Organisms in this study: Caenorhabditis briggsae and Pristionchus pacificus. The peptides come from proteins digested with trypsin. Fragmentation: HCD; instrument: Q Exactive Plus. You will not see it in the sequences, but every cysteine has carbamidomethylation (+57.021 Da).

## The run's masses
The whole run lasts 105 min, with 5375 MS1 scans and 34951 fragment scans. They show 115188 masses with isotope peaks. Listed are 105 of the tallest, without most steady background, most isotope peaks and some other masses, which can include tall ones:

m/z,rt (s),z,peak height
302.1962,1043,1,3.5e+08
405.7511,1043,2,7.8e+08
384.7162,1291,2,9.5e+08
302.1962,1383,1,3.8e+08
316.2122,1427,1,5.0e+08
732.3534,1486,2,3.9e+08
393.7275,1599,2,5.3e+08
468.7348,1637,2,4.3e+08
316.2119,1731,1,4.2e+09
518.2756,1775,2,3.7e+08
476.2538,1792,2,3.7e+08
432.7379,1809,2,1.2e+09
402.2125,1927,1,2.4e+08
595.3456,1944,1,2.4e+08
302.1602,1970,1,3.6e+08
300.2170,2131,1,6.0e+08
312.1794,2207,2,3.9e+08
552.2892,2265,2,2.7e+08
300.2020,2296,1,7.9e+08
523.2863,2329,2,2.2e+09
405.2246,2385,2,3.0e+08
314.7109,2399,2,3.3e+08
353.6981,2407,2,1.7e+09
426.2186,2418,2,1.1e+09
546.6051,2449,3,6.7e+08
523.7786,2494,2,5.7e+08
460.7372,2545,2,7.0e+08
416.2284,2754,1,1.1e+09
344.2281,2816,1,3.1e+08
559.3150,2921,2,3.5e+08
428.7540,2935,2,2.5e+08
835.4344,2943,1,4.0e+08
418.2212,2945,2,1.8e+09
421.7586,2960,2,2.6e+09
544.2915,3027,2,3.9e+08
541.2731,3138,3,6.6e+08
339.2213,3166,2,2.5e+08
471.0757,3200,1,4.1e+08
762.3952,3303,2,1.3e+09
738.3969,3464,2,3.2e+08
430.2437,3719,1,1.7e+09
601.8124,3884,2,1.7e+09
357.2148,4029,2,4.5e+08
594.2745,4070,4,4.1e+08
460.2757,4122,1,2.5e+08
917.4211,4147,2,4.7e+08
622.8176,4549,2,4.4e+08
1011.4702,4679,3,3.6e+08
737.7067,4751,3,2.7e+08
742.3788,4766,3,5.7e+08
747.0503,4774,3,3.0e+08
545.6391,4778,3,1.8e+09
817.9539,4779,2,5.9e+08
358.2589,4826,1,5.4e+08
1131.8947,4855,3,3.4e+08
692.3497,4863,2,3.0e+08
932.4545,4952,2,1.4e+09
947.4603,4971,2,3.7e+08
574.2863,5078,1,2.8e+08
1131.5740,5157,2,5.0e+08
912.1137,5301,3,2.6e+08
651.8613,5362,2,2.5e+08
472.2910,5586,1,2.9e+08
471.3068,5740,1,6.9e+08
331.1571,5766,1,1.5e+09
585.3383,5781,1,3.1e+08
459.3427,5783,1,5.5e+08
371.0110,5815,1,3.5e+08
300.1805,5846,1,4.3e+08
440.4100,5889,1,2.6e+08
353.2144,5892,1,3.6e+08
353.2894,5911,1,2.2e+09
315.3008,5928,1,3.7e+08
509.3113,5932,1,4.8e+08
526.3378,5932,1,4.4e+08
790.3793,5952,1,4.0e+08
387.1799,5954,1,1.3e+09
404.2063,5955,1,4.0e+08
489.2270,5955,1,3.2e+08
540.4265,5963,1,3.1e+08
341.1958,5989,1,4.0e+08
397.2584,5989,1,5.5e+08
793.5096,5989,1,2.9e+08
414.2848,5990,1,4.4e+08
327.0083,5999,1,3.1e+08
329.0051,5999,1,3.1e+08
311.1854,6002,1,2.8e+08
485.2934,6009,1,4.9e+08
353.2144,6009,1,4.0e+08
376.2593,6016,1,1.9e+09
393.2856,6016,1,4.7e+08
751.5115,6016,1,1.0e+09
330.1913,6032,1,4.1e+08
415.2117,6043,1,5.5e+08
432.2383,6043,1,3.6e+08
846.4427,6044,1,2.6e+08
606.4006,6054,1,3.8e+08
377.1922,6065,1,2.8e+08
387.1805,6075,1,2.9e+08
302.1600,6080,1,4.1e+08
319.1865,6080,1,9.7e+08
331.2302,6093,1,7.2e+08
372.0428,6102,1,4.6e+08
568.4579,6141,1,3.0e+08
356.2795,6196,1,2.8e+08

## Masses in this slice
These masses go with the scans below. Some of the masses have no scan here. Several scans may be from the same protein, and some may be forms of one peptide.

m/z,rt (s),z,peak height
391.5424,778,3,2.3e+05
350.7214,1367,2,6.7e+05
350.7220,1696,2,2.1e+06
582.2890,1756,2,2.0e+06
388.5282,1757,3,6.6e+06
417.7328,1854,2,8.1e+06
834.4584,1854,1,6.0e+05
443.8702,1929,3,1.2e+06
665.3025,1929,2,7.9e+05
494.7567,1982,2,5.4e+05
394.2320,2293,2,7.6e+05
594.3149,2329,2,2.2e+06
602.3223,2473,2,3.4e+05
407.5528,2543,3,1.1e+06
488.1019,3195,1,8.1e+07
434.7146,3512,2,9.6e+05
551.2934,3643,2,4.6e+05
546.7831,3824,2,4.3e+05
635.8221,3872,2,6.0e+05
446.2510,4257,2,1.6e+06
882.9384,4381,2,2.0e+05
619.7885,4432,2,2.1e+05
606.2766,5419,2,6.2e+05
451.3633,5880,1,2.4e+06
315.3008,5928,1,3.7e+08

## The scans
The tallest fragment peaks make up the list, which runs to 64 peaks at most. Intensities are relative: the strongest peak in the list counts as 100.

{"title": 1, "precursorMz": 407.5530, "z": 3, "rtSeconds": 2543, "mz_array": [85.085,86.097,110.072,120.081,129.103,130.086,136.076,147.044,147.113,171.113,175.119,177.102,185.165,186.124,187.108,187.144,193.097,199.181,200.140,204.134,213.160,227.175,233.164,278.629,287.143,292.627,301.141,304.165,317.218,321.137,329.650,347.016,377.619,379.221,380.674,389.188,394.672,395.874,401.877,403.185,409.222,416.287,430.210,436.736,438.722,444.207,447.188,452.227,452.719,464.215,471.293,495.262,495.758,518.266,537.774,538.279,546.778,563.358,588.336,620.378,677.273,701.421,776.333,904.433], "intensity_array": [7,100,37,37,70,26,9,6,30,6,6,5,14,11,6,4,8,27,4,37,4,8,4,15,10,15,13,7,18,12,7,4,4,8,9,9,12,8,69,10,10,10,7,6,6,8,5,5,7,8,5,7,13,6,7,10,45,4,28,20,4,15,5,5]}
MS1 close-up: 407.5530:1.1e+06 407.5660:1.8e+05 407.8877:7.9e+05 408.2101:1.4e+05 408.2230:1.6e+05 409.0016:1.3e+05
Sequence: KGYDHGFVLGK
Posterior probability: 0.99
Peak labels:
mz,ion
86.10,L/I immonium
110.07,H immonium
120.08,F immonium
129.10,y(1)-H2O
130.09,y(1)-NH3
136.08,Y immonium
147.11,y(1)
171.11,internal-LG
185.17,internal-VL-CO
186.12,b(2)
187.11,y(2)-NH3
204.13,y(2)
213.16,internal-VL
292.63,b(5)-NH3++
301.14,b(5)++
304.17,internal-GFV
317.22,y(3)
321.14,b(6)-NH3++
329.65,b(6)++
379.22,y(7)++
394.67,b(7)-NH3++
401.88,precursor-NH3+++
403.19,b(7)++
416.29,y(4)
436.74,y(8)++
444.21,b(8)-NH3++
447.19,b(4)-NH3
452.72,b(8)++
464.22,b(4)
518.27,y(9)++
537.77,b(10)++
546.78,y(10)++
563.36,y(5)
620.38,y(6)
904.43,b(8)

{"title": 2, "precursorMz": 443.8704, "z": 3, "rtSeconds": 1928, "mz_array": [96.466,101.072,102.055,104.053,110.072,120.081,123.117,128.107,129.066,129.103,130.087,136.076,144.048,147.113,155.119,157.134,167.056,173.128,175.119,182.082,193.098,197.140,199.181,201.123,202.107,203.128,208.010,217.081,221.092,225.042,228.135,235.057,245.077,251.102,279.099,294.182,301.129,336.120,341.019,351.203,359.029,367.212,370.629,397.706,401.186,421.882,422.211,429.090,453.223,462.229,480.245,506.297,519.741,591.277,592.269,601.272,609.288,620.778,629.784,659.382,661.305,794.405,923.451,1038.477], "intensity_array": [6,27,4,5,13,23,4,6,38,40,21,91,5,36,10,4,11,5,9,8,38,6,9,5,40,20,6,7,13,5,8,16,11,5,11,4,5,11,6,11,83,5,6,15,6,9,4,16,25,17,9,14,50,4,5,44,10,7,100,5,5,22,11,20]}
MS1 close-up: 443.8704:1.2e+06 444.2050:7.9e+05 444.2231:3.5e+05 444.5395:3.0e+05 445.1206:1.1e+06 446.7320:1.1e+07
Sequence: AGYDEGKEEGFK
Posterior probability: 0.99
Peak labels:
mz,ion
101.07,a(2)
102.06,E immonium
120.08,F immonium
129.07,b(2)
129.10,y(1)-H2O
130.09,y(1)-NH3
136.08,Y immonium
147.11,y(1)
193.10,internal-GY-CO
217.08,internal-DE-CO
221.09,internal-GY
245.08,internal-DE
251.10,internal-YD-CO
279.10,internal-YD
294.18,y(2)
336.12,internal-GYD
351.20,y(3)
397.71,y(7)++
401.19,y(10)+++
453.22,y(8)-H2O++
462.23,y(8)++
480.25,y(4)
519.74,y(9)++
591.28,y(5)-H2O
601.27,y(10)++
609.29,y(5)
620.78,y(11)-H2O++
629.78,y(11)++
794.41,y(7)
923.45,y(8)
1038.48,y(9)

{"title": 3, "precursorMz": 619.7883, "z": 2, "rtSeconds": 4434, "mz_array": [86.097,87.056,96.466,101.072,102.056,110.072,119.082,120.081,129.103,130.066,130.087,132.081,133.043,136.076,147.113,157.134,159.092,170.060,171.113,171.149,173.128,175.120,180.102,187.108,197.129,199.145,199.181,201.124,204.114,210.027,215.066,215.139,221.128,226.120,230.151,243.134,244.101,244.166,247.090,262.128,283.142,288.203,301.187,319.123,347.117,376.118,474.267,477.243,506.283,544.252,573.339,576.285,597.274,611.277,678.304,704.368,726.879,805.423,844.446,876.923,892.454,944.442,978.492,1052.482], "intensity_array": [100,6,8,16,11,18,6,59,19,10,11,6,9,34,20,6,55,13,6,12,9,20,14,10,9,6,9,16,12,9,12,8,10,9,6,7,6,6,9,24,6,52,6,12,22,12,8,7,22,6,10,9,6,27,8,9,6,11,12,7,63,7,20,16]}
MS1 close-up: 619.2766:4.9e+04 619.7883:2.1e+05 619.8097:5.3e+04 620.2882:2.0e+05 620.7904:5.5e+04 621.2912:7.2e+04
Sequence: WCSTMVADLR
Posterior probability: 0.99
Peak labels:
mz,ion
86.10,L/I immonium
133.04,C(cam) immonium
159.09,W immonium
171.11,internal-VA
175.12,y(1)
288.20,y(2)
319.12,a(2)
347.12,b(2)
474.27,y(4)
573.34,y(5)
611.28,precursor-NH3++
704.37,y(6)
805.42,y(7)
892.45,y(8)
1052.48,y(9)

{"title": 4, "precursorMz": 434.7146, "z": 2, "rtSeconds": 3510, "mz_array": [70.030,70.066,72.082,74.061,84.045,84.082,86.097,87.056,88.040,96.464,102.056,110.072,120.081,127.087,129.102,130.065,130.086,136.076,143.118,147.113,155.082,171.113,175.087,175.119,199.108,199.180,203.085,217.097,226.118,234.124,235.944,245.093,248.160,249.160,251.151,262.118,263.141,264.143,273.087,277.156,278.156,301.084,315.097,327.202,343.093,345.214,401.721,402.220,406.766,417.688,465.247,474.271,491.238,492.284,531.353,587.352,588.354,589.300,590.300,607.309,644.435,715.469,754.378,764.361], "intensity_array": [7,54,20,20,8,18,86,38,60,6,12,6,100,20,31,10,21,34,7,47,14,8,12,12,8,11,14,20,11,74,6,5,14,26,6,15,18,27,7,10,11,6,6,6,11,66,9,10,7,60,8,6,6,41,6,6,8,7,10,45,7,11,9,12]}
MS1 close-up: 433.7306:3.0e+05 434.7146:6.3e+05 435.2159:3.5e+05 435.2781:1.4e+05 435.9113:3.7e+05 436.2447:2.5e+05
Sequence: NFDFPTK
Posterior probability: 0.95
Peak labels:
mz,ion
70.07,P immonium
74.06,T immonium
84.08,K-NH3 immonium
87.06,a(1)
88.04,D immonium
120.08,F immonium
129.10,y(1)-H2O
130.09,y(1)-NH3
147.11,y(1)
171.11,internal-PT-CO
199.11,internal-PT
234.12,a(2)
245.09,b(2)-NH3
248.16,y(2)
262.12,b(2)
327.20,y(3)-H2O
345.21,y(3)
474.27,y(4)-H2O
492.28,y(4)
589.30,y(5)-H2O
607.31,y(5)
754.38,y(6)

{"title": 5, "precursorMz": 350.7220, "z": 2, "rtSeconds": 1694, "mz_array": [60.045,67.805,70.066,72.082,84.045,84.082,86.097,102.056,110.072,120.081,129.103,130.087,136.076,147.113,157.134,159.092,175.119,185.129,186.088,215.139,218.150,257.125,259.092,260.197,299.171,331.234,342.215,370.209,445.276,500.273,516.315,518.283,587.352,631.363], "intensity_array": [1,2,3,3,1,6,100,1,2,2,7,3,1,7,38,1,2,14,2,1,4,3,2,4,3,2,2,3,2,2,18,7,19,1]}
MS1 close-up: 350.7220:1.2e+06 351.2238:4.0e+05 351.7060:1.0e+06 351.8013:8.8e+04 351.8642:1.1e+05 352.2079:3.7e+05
Sequence: LAANLAK
Posterior probability: 0.99
Peak labels:
mz,ion
84.08,K-NH3 immonium
86.10,L/I immonium
129.10,y(1)-H2O
130.09,y(1)-NH3
147.11,y(1)
157.13,a(2)
185.13,b(2)
186.09,internal-AN
218.15,y(2)
257.13,internal-AAN
299.17,internal-ANL
331.23,y(3)
342.22,a(4)
370.21,b(4)
445.28,y(4)
516.32,y(5)
587.35,y(6)

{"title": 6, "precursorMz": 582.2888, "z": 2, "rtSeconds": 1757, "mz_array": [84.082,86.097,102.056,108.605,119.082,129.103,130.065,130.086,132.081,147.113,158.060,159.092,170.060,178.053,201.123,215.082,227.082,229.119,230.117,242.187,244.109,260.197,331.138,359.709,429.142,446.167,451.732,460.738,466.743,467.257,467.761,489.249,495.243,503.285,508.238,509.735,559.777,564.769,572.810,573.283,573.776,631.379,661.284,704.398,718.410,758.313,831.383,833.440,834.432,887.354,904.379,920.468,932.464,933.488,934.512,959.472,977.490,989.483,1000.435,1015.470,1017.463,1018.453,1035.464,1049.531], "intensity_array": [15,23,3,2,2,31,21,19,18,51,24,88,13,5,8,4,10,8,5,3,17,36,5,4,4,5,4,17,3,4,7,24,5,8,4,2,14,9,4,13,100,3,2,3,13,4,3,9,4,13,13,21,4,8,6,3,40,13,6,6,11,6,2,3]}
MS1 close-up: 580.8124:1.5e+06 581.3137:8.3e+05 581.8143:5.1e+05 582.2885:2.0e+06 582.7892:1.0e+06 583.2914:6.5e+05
Sequence: WGSDSKNELK
Posterior probability: 0.75
Runners-up: none of these 0.25
Peak labels:
mz,ion
84.08,K-NH3 immonium
86.10,L/I immonium
102.06,E immonium
129.10,y(1)-H2O
130.09,y(1)-NH3
147.11,y(1)
159.09,W immonium
242.19,y(2)-H2O
244.11,b(2)
260.20,y(2)
331.14,b(3)
359.71,y(6)++
446.17,b(4)
451.73,y(8)-H2O++
460.74,y(8)++
489.25,y(9)++
503.29,y(4)
573.28,precursor-H2O++
573.78,precursor-NH3++
631.38,y(5)
718.41,y(6)
758.31,b(7)-NH3
833.44,y(7)
887.35,b(8)-NH3
904.38,b(8)
920.47,y(8)
959.47,y(9)-H2O
977.49,y(9)
1000.44,b(9)-NH3
1017.46,b(9)

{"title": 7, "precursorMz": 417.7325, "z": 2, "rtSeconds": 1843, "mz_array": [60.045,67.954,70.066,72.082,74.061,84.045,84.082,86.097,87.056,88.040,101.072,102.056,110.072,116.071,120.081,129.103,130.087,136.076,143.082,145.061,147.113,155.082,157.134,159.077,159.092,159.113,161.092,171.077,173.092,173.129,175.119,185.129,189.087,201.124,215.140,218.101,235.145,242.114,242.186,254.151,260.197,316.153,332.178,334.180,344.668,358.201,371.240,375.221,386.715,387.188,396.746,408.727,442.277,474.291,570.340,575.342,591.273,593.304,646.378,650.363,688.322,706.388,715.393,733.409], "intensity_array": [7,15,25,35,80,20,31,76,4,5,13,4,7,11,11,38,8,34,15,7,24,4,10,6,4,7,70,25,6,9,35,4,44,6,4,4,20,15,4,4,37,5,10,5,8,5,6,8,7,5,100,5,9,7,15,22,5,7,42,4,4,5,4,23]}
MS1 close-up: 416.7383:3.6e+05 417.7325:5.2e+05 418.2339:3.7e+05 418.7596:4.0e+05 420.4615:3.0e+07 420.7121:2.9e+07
Sequence: STATVEVK
Posterior probability: 0.85
Runners-up: none of these 0.15
Peak labels:
mz,ion
60.05,a(1)
72.08,V immonium
74.06,T immonium
84.05,E-H2O immonium
84.08,K-NH3 immonium
102.06,E immonium
129.10,y(1)-H2O
130.09,y(1)-NH3
147.11,y(1)
161.09,a(2)
171.08,b(2)-H2O
189.09,b(2)
242.11,b(3)-H2O
358.20,y(3)-NH3
375.22,y(3)
408.73,precursor-H2O++
474.29,y(4)
575.34,y(5)
646.38,y(6)

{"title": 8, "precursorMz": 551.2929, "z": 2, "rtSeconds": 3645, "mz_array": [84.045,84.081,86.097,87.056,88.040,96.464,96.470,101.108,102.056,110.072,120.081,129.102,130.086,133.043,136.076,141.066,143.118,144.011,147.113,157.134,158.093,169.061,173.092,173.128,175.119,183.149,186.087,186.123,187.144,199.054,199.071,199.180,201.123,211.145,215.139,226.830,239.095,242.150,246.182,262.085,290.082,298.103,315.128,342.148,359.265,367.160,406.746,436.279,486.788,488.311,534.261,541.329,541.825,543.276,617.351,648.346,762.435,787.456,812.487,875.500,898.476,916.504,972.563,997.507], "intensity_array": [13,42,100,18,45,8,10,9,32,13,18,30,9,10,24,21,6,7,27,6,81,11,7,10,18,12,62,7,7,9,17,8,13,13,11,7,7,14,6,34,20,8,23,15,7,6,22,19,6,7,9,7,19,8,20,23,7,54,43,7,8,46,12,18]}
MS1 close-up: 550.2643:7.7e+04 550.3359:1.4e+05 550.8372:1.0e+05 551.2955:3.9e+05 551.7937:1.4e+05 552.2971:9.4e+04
Sequence: NAEGIEEIVK
Posterior probability: 0.99
Peak labels:
mz,ion
84.05,E-H2O immonium
84.08,K-NH3 immonium
86.10,L/I immonium
87.06,a(1)
101.11,K immonium
102.06,E immonium
129.10,y(1)-H2O
130.09,y(1)-NH3
147.11,y(1)
158.09,a(2)
169.06,b(2)-NH3
186.09,b(2)
246.18,y(2)
298.10,b(3)-NH3
315.13,b(3)
359.27,y(3)
488.31,y(4)
617.35,y(5)
787.46,y(7)
916.50,y(8)

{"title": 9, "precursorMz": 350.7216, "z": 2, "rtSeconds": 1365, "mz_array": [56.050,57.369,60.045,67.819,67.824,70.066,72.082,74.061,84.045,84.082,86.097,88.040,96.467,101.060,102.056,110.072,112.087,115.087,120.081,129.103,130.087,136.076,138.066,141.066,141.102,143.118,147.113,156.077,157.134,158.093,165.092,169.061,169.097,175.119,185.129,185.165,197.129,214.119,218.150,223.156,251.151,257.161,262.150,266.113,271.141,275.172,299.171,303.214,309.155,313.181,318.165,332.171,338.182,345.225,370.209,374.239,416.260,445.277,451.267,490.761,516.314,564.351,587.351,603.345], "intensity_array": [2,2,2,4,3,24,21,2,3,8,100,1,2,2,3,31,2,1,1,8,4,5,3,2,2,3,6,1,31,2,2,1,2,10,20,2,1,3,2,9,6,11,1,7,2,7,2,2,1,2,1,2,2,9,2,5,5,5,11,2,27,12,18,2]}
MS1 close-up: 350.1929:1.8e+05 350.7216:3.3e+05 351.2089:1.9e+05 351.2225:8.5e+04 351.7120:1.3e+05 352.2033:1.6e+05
The same precursor as scan 5, but 5 min earlier. Shared peaks include scan 5's b(2), b(4), y(1), y(2), y(4), y(5) and y(6).
Sequence: LAANLAK
Posterior probability: 0.98
Peak labels:
mz,ion
84.08,K-NH3 immonium
86.10,L/I immonium
129.10,y(1)-H2O
130.09,y(1)-NH3
147.11,y(1)
157.13,a(2)
185.13,b(2)
218.15,y(2)
299.17,internal-ANL
370.21,b(4)
445.28,y(4)
516.31,y(5)
587.35,y(6)

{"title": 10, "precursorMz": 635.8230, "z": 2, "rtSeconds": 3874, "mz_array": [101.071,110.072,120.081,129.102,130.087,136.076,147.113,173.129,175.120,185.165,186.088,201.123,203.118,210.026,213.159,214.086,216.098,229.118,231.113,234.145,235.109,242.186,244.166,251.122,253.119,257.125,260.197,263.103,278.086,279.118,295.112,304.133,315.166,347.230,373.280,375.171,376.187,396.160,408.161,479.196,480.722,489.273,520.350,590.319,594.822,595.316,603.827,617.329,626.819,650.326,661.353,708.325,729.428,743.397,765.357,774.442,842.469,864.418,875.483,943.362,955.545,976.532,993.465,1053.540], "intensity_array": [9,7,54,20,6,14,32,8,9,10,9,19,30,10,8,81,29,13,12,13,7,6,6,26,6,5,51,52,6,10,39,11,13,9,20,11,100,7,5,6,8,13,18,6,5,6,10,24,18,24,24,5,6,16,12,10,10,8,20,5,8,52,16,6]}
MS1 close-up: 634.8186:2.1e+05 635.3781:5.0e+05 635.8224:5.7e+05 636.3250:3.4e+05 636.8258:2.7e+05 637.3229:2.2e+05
Sequence: FM[Oxidation]TTIANELSK
Posterior probability: 0.99
Peak labels:
mz,ion
120.08,F immonium
129.10,y(1)-H2O
130.09,y(1)-NH3
147.11,y(1)
231.11,b(2)-CH4SO
234.15,y(2)
295.11,b(2)
347.23,y(3)
396.16,b(3)
479.20,b(4)-H2O
590.32,y(5)
603.83,precursor-CH4SO++
617.33,b(6)-CH4SO
626.82,precursor-H2O++
661.35,y(6)
774.44,y(7)
875.48,y(8)
976.53,y(9)

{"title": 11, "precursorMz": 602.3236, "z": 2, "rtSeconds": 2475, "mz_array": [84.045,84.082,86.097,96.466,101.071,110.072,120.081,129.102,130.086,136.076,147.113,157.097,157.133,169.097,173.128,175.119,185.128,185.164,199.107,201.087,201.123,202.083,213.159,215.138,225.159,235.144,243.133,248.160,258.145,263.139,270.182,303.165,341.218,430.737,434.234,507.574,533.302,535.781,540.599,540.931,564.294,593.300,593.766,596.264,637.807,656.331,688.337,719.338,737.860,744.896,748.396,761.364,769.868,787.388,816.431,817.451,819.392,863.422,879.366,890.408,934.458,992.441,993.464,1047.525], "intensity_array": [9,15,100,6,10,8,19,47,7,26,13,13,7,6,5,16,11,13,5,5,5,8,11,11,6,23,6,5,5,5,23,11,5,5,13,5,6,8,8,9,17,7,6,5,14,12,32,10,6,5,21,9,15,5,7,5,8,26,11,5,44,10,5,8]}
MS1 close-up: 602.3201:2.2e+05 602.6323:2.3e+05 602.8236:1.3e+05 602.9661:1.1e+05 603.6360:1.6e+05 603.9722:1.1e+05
Sequence: GVIADSQVSATR
Posterior probability: 0.99
Peak labels:
mz,ion
84.05,Q-NH3 immonium
86.10,L/I immonium
101.07,Q immonium
129.10,a(2)
157.10,b(2)
175.12,y(1)
258.15,internal-VSA
270.18,b(3)
341.22,b(4)
434.23,y(4)
533.30,y(5)
748.40,y(7)
863.42,y(8)
934.46,y(9)

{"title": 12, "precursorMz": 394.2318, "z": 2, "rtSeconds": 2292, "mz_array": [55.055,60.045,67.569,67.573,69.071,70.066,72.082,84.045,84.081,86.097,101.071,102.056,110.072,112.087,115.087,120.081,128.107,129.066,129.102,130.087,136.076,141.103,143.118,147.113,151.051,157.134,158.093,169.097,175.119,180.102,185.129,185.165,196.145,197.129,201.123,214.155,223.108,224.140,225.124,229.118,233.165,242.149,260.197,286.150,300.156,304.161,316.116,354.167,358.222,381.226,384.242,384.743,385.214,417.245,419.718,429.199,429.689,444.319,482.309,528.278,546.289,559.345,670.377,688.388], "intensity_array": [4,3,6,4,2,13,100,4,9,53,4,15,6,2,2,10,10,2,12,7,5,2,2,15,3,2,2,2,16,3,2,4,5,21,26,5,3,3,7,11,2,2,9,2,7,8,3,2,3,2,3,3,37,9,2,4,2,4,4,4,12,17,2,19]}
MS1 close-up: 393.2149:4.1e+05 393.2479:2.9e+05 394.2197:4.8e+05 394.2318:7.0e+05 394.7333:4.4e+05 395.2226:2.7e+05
Sequence: VEDAIIK
Posterior probability: 0.98
Peak labels:
mz,ion
72.08,V immonium
84.05,E-H2O immonium
84.08,K-NH3 immonium
86.10,L/I immonium
102.06,E immonium
129.10,y(1)-H2O
130.09,y(1)-NH3
147.11,y(1)
157.13,internal-AI-CO
185.13,internal-AI
201.12,a(2)
229.12,b(2)
260.20,y(2)
300.16,internal-DAI
316.12,internal-EDA
429.20,internal-EDAI
444.32,y(4)
559.35,y(5)
670.38,y(6)-H2O
688.39,y(6)

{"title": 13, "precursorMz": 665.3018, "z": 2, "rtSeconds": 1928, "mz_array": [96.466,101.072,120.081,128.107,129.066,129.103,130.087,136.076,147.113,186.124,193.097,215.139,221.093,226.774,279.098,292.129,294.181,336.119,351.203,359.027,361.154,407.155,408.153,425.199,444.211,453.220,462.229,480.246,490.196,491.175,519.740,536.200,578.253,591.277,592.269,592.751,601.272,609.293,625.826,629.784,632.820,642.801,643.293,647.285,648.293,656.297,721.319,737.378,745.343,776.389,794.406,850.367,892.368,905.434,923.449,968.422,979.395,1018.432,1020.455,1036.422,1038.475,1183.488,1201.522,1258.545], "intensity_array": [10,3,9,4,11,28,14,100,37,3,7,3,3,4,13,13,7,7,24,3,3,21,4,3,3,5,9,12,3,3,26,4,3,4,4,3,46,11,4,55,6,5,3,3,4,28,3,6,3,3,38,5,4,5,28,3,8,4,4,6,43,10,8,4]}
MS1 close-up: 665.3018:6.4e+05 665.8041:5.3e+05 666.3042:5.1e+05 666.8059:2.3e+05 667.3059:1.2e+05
The same neutral mass as scan 2, in a different charge state and at about the same time. The peaks in common include that scan's y(5), y(7), y(8), y(8)++, y(9), y(9)++, y(10)++ and y(11)++.
Sequence: AGYDEGKEEGFK
Posterior probability: 0.99
Peak labels:
mz,ion
101.07,a(2)
120.08,F immonium
129.07,b(2)
129.10,y(1)-H2O
130.09,y(1)-NH3
136.08,Y immonium
147.11,y(1)
186.12,internal-GK
193.10,internal-GY-CO
221.09,internal-GY
279.10,internal-YD
292.13,b(3)
294.18,y(2)
336.12,internal-GYD
351.20,y(3)
407.16,b(4)
444.21,internal-EGKE
453.22,y(8)-H2O++
462.23,y(8)++
480.25,y(4)
519.74,y(9)++
536.20,b(5)
591.28,y(5)-H2O
592.27,y(5)-NH3
592.75,y(10)-NH3++
601.27,y(10)++
609.29,y(5)
629.78,y(11)++
656.30,precursor-H2O++
721.32,b(7)
737.38,y(6)
776.39,y(7)-H2O
794.41,y(7)
850.37,b(8)
905.43,y(8)-H2O
923.45,y(8)
979.40,b(9)
1020.46,y(9)-H2O
1036.42,b(10)
1038.48,y(9)
1183.49,b(11)
1258.55,y(11)

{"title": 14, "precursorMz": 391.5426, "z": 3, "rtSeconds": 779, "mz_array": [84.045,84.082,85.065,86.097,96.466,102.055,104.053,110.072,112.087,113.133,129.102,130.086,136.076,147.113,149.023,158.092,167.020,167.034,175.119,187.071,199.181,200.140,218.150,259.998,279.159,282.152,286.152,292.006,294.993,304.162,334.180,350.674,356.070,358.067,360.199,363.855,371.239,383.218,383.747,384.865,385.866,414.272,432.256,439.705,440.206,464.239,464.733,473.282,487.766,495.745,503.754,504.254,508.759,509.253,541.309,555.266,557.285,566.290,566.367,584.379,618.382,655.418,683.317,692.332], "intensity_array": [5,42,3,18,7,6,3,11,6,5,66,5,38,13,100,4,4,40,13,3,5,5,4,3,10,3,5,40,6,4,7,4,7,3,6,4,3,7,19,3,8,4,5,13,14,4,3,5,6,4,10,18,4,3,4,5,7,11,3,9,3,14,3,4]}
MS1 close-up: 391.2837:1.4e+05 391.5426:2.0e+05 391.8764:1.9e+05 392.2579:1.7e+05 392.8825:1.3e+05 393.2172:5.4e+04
Sequence: RREEELNAR
Posterior probability: 0.90
Peak labels:
mz,ion
84.05,E-H2O immonium
86.10,L/I immonium
102.06,E immonium
112.09,R-NH3 immonium
158.09,y(1)-NH3
175.12,y(1)
286.15,b(4)++
350.67,b(5)++
360.20,y(3)
385.87,precursor-NH3+++
464.24,b(7)++
473.28,y(4)
508.76,y(8)++
683.32,b(5)-NH3
Apparently also in the isolation window: KAVAPVAK (2+), giving y(1) 147.11, b(2) 200.14, y(2) 218.15, y(4) 414.27, b(6) 566.37, y(6) 584.38, y(7) 655.42

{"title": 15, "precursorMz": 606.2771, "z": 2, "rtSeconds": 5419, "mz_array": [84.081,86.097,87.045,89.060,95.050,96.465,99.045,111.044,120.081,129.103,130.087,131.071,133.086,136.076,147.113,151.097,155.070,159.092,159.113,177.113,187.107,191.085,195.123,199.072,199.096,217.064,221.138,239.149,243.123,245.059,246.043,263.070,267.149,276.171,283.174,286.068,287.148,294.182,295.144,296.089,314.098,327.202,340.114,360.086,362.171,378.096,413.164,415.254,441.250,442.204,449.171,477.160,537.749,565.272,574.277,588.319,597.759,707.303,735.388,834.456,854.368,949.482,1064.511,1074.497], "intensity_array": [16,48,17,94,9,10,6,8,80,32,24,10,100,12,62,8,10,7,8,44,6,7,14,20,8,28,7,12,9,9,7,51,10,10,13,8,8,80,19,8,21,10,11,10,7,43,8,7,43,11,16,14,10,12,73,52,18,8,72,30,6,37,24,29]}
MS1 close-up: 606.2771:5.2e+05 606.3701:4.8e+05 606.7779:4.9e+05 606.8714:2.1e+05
Sequence: M[Oxidation]DDVFFFFK
Posterior probability: 0.99
Peak labels:
mz,ion
84.08,K-NH3 immonium
120.08,F immonium
129.10,y(1)-H2O
130.09,y(1)-NH3
147.11,y(1)
199.07,b(2)-CH4SO
245.06,b(2)-H2O
263.07,b(2)
267.15,internal-FF-CO
276.17,y(2)-H2O
294.18,y(2)
295.14,internal-FF
314.10,b(3)-CH4SO
360.09,b(3)-H2O
362.17,internal-DVF
378.10,b(3)
413.16,b(4)-CH4SO
441.25,y(3)
574.28,precursor-CH4SO++
588.32,y(4)
597.76,precursor-NH3++
707.30,b(6)-CH4SO
735.39,y(5)
834.46,y(6)
854.37,b(7)-CH4SO
949.48,y(7)
1064.51,y(8)

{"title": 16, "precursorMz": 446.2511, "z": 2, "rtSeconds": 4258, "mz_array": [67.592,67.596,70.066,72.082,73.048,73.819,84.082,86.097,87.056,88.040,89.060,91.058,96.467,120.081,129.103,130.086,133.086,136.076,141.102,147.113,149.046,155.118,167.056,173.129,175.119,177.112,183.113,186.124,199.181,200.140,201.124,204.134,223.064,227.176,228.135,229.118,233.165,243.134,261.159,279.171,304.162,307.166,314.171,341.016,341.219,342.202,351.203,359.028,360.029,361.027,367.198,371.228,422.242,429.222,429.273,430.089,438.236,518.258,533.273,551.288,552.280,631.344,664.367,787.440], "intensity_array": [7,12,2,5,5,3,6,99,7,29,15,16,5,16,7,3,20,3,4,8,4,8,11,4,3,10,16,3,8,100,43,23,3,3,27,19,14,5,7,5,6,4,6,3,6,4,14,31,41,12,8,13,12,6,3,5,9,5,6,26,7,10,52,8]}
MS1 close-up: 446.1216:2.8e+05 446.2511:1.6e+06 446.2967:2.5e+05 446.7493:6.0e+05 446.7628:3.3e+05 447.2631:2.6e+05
Sequence: NLIEAFGK
Posterior probability: 0.99
Peak labels:
mz,ion
84.08,K-NH3 immonium
86.10,L/I immonium
87.06,a(1)
120.08,F immonium
129.10,y(1)-H2O
130.09,y(1)-NH3
147.11,y(1)
186.12,y(2)-H2O
199.18,internal-LI-CO
200.14,a(2)
204.13,y(2)
227.18,internal-LI
228.14,b(2)
243.13,internal-IE
314.17,internal-IEA
341.22,b(3)
351.20,y(3)
422.24,y(4)
533.27,y(5)-H2O
551.29,y(5)
664.37,y(6)

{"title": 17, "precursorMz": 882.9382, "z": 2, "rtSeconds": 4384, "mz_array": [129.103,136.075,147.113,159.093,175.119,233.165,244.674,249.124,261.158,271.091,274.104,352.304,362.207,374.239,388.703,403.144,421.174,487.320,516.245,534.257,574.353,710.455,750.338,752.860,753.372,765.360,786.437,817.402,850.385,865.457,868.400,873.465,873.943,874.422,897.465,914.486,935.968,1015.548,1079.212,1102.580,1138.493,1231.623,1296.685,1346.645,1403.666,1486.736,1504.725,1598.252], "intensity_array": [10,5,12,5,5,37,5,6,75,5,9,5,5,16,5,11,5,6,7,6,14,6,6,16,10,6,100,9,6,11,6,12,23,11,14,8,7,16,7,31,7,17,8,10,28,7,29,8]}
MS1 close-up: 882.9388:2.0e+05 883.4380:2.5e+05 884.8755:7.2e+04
Sequence: LFTGDESTQPDSLINK
Posterior probability: 0.99
Peak labels:
mz,ion
129.10,y(1)-H2O
147.11,y(1)
233.17,a(2)
249.12,internal-FT
261.16,b(2)
274.10,internal-TGD
362.21,b(3)
374.24,y(3)
403.14,internal-TGDE
421.17,internal-FTGD
487.32,y(4)
516.25,b(5)-H2O
534.26,b(5)
574.35,y(5)
750.34,b(7)
752.86,y(14)++
786.44,y(7)
817.40,y(15)-H2O++
873.94,precursor-H2O++
874.42,precursor-NH3++
897.47,y(8)-NH3
914.49,y(8)
1015.55,y(9)
1102.58,y(10)
1231.62,y(11)
1346.65,y(12)
1403.67,y(13)
1504.73,b(14)

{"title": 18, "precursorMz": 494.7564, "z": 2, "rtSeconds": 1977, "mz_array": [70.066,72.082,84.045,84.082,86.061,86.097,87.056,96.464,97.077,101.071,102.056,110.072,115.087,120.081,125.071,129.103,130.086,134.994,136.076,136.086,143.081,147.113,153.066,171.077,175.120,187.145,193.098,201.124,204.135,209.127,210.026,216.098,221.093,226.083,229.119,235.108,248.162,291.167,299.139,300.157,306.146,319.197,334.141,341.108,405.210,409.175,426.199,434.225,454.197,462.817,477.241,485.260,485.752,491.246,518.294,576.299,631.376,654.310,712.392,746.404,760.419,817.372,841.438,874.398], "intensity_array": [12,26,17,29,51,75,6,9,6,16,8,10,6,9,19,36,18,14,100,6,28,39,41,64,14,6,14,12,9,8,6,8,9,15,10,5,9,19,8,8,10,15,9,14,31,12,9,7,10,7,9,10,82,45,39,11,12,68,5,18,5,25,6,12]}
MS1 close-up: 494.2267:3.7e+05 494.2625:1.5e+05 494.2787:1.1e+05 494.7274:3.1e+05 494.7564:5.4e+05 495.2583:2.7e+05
Sequence: QNDLLNSGK
Posterior probability: 0.99
Peak labels:
mz,ion
84.05,Q-NH3 immonium
84.08,K-NH3 immonium
86.10,L/I immonium
87.06,N immonium
101.07,a(1)
129.10,y(1)-H2O
130.09,y(1)-NH3
147.11,y(1)
204.14,y(2)
226.08,b(2)-NH3
291.17,y(3)
341.11,b(3)-NH3
405.21,y(4)
454.20,b(4)-NH3
485.75,precursor-H2O++
518.29,y(5)
631.38,y(6)
746.40,y(7)

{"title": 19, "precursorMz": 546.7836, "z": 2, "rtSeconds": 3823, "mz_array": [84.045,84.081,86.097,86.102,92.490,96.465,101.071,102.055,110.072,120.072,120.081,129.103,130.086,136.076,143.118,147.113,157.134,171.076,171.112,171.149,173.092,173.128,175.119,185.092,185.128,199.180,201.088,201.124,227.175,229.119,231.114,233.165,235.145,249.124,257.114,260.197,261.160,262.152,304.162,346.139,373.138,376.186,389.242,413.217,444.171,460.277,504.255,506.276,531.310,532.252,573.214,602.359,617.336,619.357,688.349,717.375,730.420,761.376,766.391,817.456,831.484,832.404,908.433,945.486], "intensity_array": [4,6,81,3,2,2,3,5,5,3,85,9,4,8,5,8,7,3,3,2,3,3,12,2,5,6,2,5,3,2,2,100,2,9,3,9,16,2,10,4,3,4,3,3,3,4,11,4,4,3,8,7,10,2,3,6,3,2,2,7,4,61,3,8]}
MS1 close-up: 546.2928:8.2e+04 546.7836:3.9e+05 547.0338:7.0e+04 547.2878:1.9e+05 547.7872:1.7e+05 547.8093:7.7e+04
Sequence: FIDDAAAELK
Posterior probability: 0.99
Peak labels:
mz,ion
84.05,E-H2O immonium
84.08,K-NH3 immonium
86.10,L/I immonium
102.06,E immonium
120.08,F immonium
129.10,y(1)-H2O
130.09,y(1)-NH3
147.11,y(1)
173.09,internal-AE-CO
201.09,internal-AE
201.12,internal-ID-CO
229.12,internal-ID
233.17,a(2)
260.20,y(2)
261.16,b(2)
373.14,internal-DDAA
376.19,b(3)
389.24,y(3)
460.28,y(4)
531.31,y(5)
602.36,y(6)
717.38,y(7)
832.40,y(8)
945.49,y(9)

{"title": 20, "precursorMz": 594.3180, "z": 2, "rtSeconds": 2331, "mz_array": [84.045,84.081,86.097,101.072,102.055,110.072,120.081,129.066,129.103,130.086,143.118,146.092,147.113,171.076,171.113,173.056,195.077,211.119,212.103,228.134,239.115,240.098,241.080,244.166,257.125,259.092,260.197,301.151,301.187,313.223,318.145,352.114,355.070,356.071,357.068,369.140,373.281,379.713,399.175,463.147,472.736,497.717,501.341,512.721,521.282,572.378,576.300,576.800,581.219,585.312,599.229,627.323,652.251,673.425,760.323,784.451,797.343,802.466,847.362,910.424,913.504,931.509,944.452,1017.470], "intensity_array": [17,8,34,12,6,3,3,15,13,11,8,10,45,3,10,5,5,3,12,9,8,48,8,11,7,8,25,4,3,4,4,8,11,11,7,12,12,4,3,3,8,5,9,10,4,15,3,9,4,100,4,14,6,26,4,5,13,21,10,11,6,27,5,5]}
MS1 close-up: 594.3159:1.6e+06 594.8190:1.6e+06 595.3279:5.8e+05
Sequence: QQEETAQIIK
Posterior probability: 0.99
Peak labels:
mz,ion
84.05,E-H2O immonium
84.08,K-NH3 immonium
86.10,L/I immonium
101.07,a(1)
102.06,E immonium
129.10,y(1)-H2O
130.09,y(1)-NH3
147.11,y(1)
239.12,b(2)-H2O
240.10,b(2)-NH3
241.08,internal-EE-H2O
257.13,b(2)
259.09,internal-EE
260.20,y(2)
301.15,internal-TAQ
369.14,b(3)-NH3
373.28,y(3)
501.34,y(4)
521.28,y(9)-H2O++
572.38,y(5)
585.31,precursor-H2O++
599.23,b(5)-NH3
673.43,y(6)
784.45,y(7)-H2O
797.34,b(7)-H2O
802.47,y(7)
910.42,b(8)-H2O
913.50,y(8)-H2O
931.51,y(8)

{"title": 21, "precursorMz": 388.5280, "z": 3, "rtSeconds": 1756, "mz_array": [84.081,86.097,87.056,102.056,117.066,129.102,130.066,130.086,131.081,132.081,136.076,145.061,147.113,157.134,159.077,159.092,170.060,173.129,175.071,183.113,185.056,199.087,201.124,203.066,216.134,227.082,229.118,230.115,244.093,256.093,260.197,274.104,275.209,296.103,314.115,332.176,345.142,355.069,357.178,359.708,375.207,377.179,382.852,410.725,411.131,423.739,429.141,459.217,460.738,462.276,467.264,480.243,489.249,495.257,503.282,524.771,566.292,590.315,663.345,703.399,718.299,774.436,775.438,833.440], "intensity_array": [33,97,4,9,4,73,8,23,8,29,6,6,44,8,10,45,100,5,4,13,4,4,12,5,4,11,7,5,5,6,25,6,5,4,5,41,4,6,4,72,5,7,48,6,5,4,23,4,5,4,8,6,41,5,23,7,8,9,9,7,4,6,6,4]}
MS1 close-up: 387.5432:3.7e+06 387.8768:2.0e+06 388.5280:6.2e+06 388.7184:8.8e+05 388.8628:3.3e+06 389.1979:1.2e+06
Sequence: WGSDSKNELK
Posterior probability: 0.75
Runners-up: none of these 0.25
Peak labels:
mz,ion
84.08,K-NH3 immonium
86.10,L/I immonium
87.06,N immonium
102.06,E immonium
117.07,internal-GS-CO
129.10,y(1)-H2O
130.09,y(1)-NH3
145.06,internal-GS
147.11,y(1)
159.09,W immonium
175.07,internal-SD-CO
185.06,internal-SD-H2O
203.07,internal-SD
216.13,internal-SK
244.09,internal-NE
260.20,y(2)
357.18,internal-NEL
359.71,y(6)++
382.85,precursor-NH3+++
459.22,internal-SKNE
460.74,y(8)++
480.24,y(9)-H2O++
489.25,y(9)++
503.28,y(4)
833.44,y(7)

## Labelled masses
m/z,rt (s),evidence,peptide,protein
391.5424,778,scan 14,RREEELNAR,Mini-chromosome maintenance complex-binding protein (A0A2A6BZQ8)
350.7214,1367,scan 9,LAANLAK,Glucuronosyltransferase (A0A2A6BDX8)
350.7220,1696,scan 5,LAANLAK,Glucuronosyltransferase (A0A2A6BDX8)
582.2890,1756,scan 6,WGSDSKNELK (uncertain),-
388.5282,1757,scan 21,WGSDSKNELK (uncertain),-
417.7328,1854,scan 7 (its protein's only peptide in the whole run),STATVEVK,C2H2-type domain-containing protein (A0A2A6B3L2) (rests on one peptide)
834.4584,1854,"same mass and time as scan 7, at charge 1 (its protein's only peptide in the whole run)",STATVEVK,C2H2-type domain-containing protein (A0A2A6B3L2) (rests on one peptide)
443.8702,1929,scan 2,AGYDEGKEEGFK,Yae1_N domain-containing protein (A0A454XJ65)
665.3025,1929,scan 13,AGYDEGKEEGFK,Yae1_N domain-containing protein (A0A454XJ65)
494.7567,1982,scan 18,QNDLLNSGK,Glucuronosyltransferase (A0A2A6BDX8)
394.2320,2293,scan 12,VEDAIIK,Glucuronosyltransferase (A0A2A6BDX8)
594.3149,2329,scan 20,QQEETAQIIK,Glucuronosyltransferase (A0A2A6BDX8)
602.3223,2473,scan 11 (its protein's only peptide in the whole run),GVIADSQVSATR,"NADPH:adrenodoxin oxidoreductase, mitochondrial (A0A8R1U3K5) (rests on one peptide)"
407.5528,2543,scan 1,KGYDHGFVLGK,Yae1_N domain-containing protein (A0A454XJ65)
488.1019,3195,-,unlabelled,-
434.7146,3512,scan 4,NFDFPTK,Glucuronosyltransferase (A0A2A6BDX8)
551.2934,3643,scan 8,NAEGIEEIVK,Mini-chromosome maintenance complex-binding protein (A0A2A6BZQ8)
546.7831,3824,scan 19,FIDDAAAELK,Mini-chromosome maintenance complex-binding protein (A0A2A6BZQ8)
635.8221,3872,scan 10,FM[Oxidation]TTIANELSK,Glucuronosyltransferase (A0A2A6BDX8)
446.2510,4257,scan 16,NLIEAFGK,Glucuronosyltransferase (A0A2A6BDX8)
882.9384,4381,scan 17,LFTGDESTQPDSLINK,Mini-chromosome maintenance complex-binding protein (A0A2A6BZQ8)
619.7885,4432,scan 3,WCSTMVADLR,Yae1_N domain-containing protein (A0A454XJ65)
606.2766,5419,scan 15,M[Oxidation]DDVFFFFK,Glucuronosyltransferase (A0A2A6BDX8)
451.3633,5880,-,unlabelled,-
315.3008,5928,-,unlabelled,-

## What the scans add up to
- Scans 1, 2, 3 and 13: 3 peptides of Yae1_N domain-containing protein (WBGene00105488, A0A454XJ65, Pristionchus pacificus). These scans cover residues 129-140, 173-183 and 221-230 of its 256 residues.
- Scans 4, 5, 9, 10, 12, 15, 16, 18 and 20: 8 peptides of Glucuronosyltransferase (WBGene00092792, A0A2A6BDX8, Pristionchus pacificus). These scans cover residues 39-49, 81-90, 197-203, 306-312, 339-355, 381-389 and 469-475 of its 1580 residues.
- Scans 8, 14, 17 and 19: 4 peptides of Mini-chromosome maintenance complex-binding protein (WBGene00280434, A0A2A6BZQ8, Pristionchus pacificus). These scans cover residues 17-32, 165-174, 291-300 and 519-527 of its 544 residues.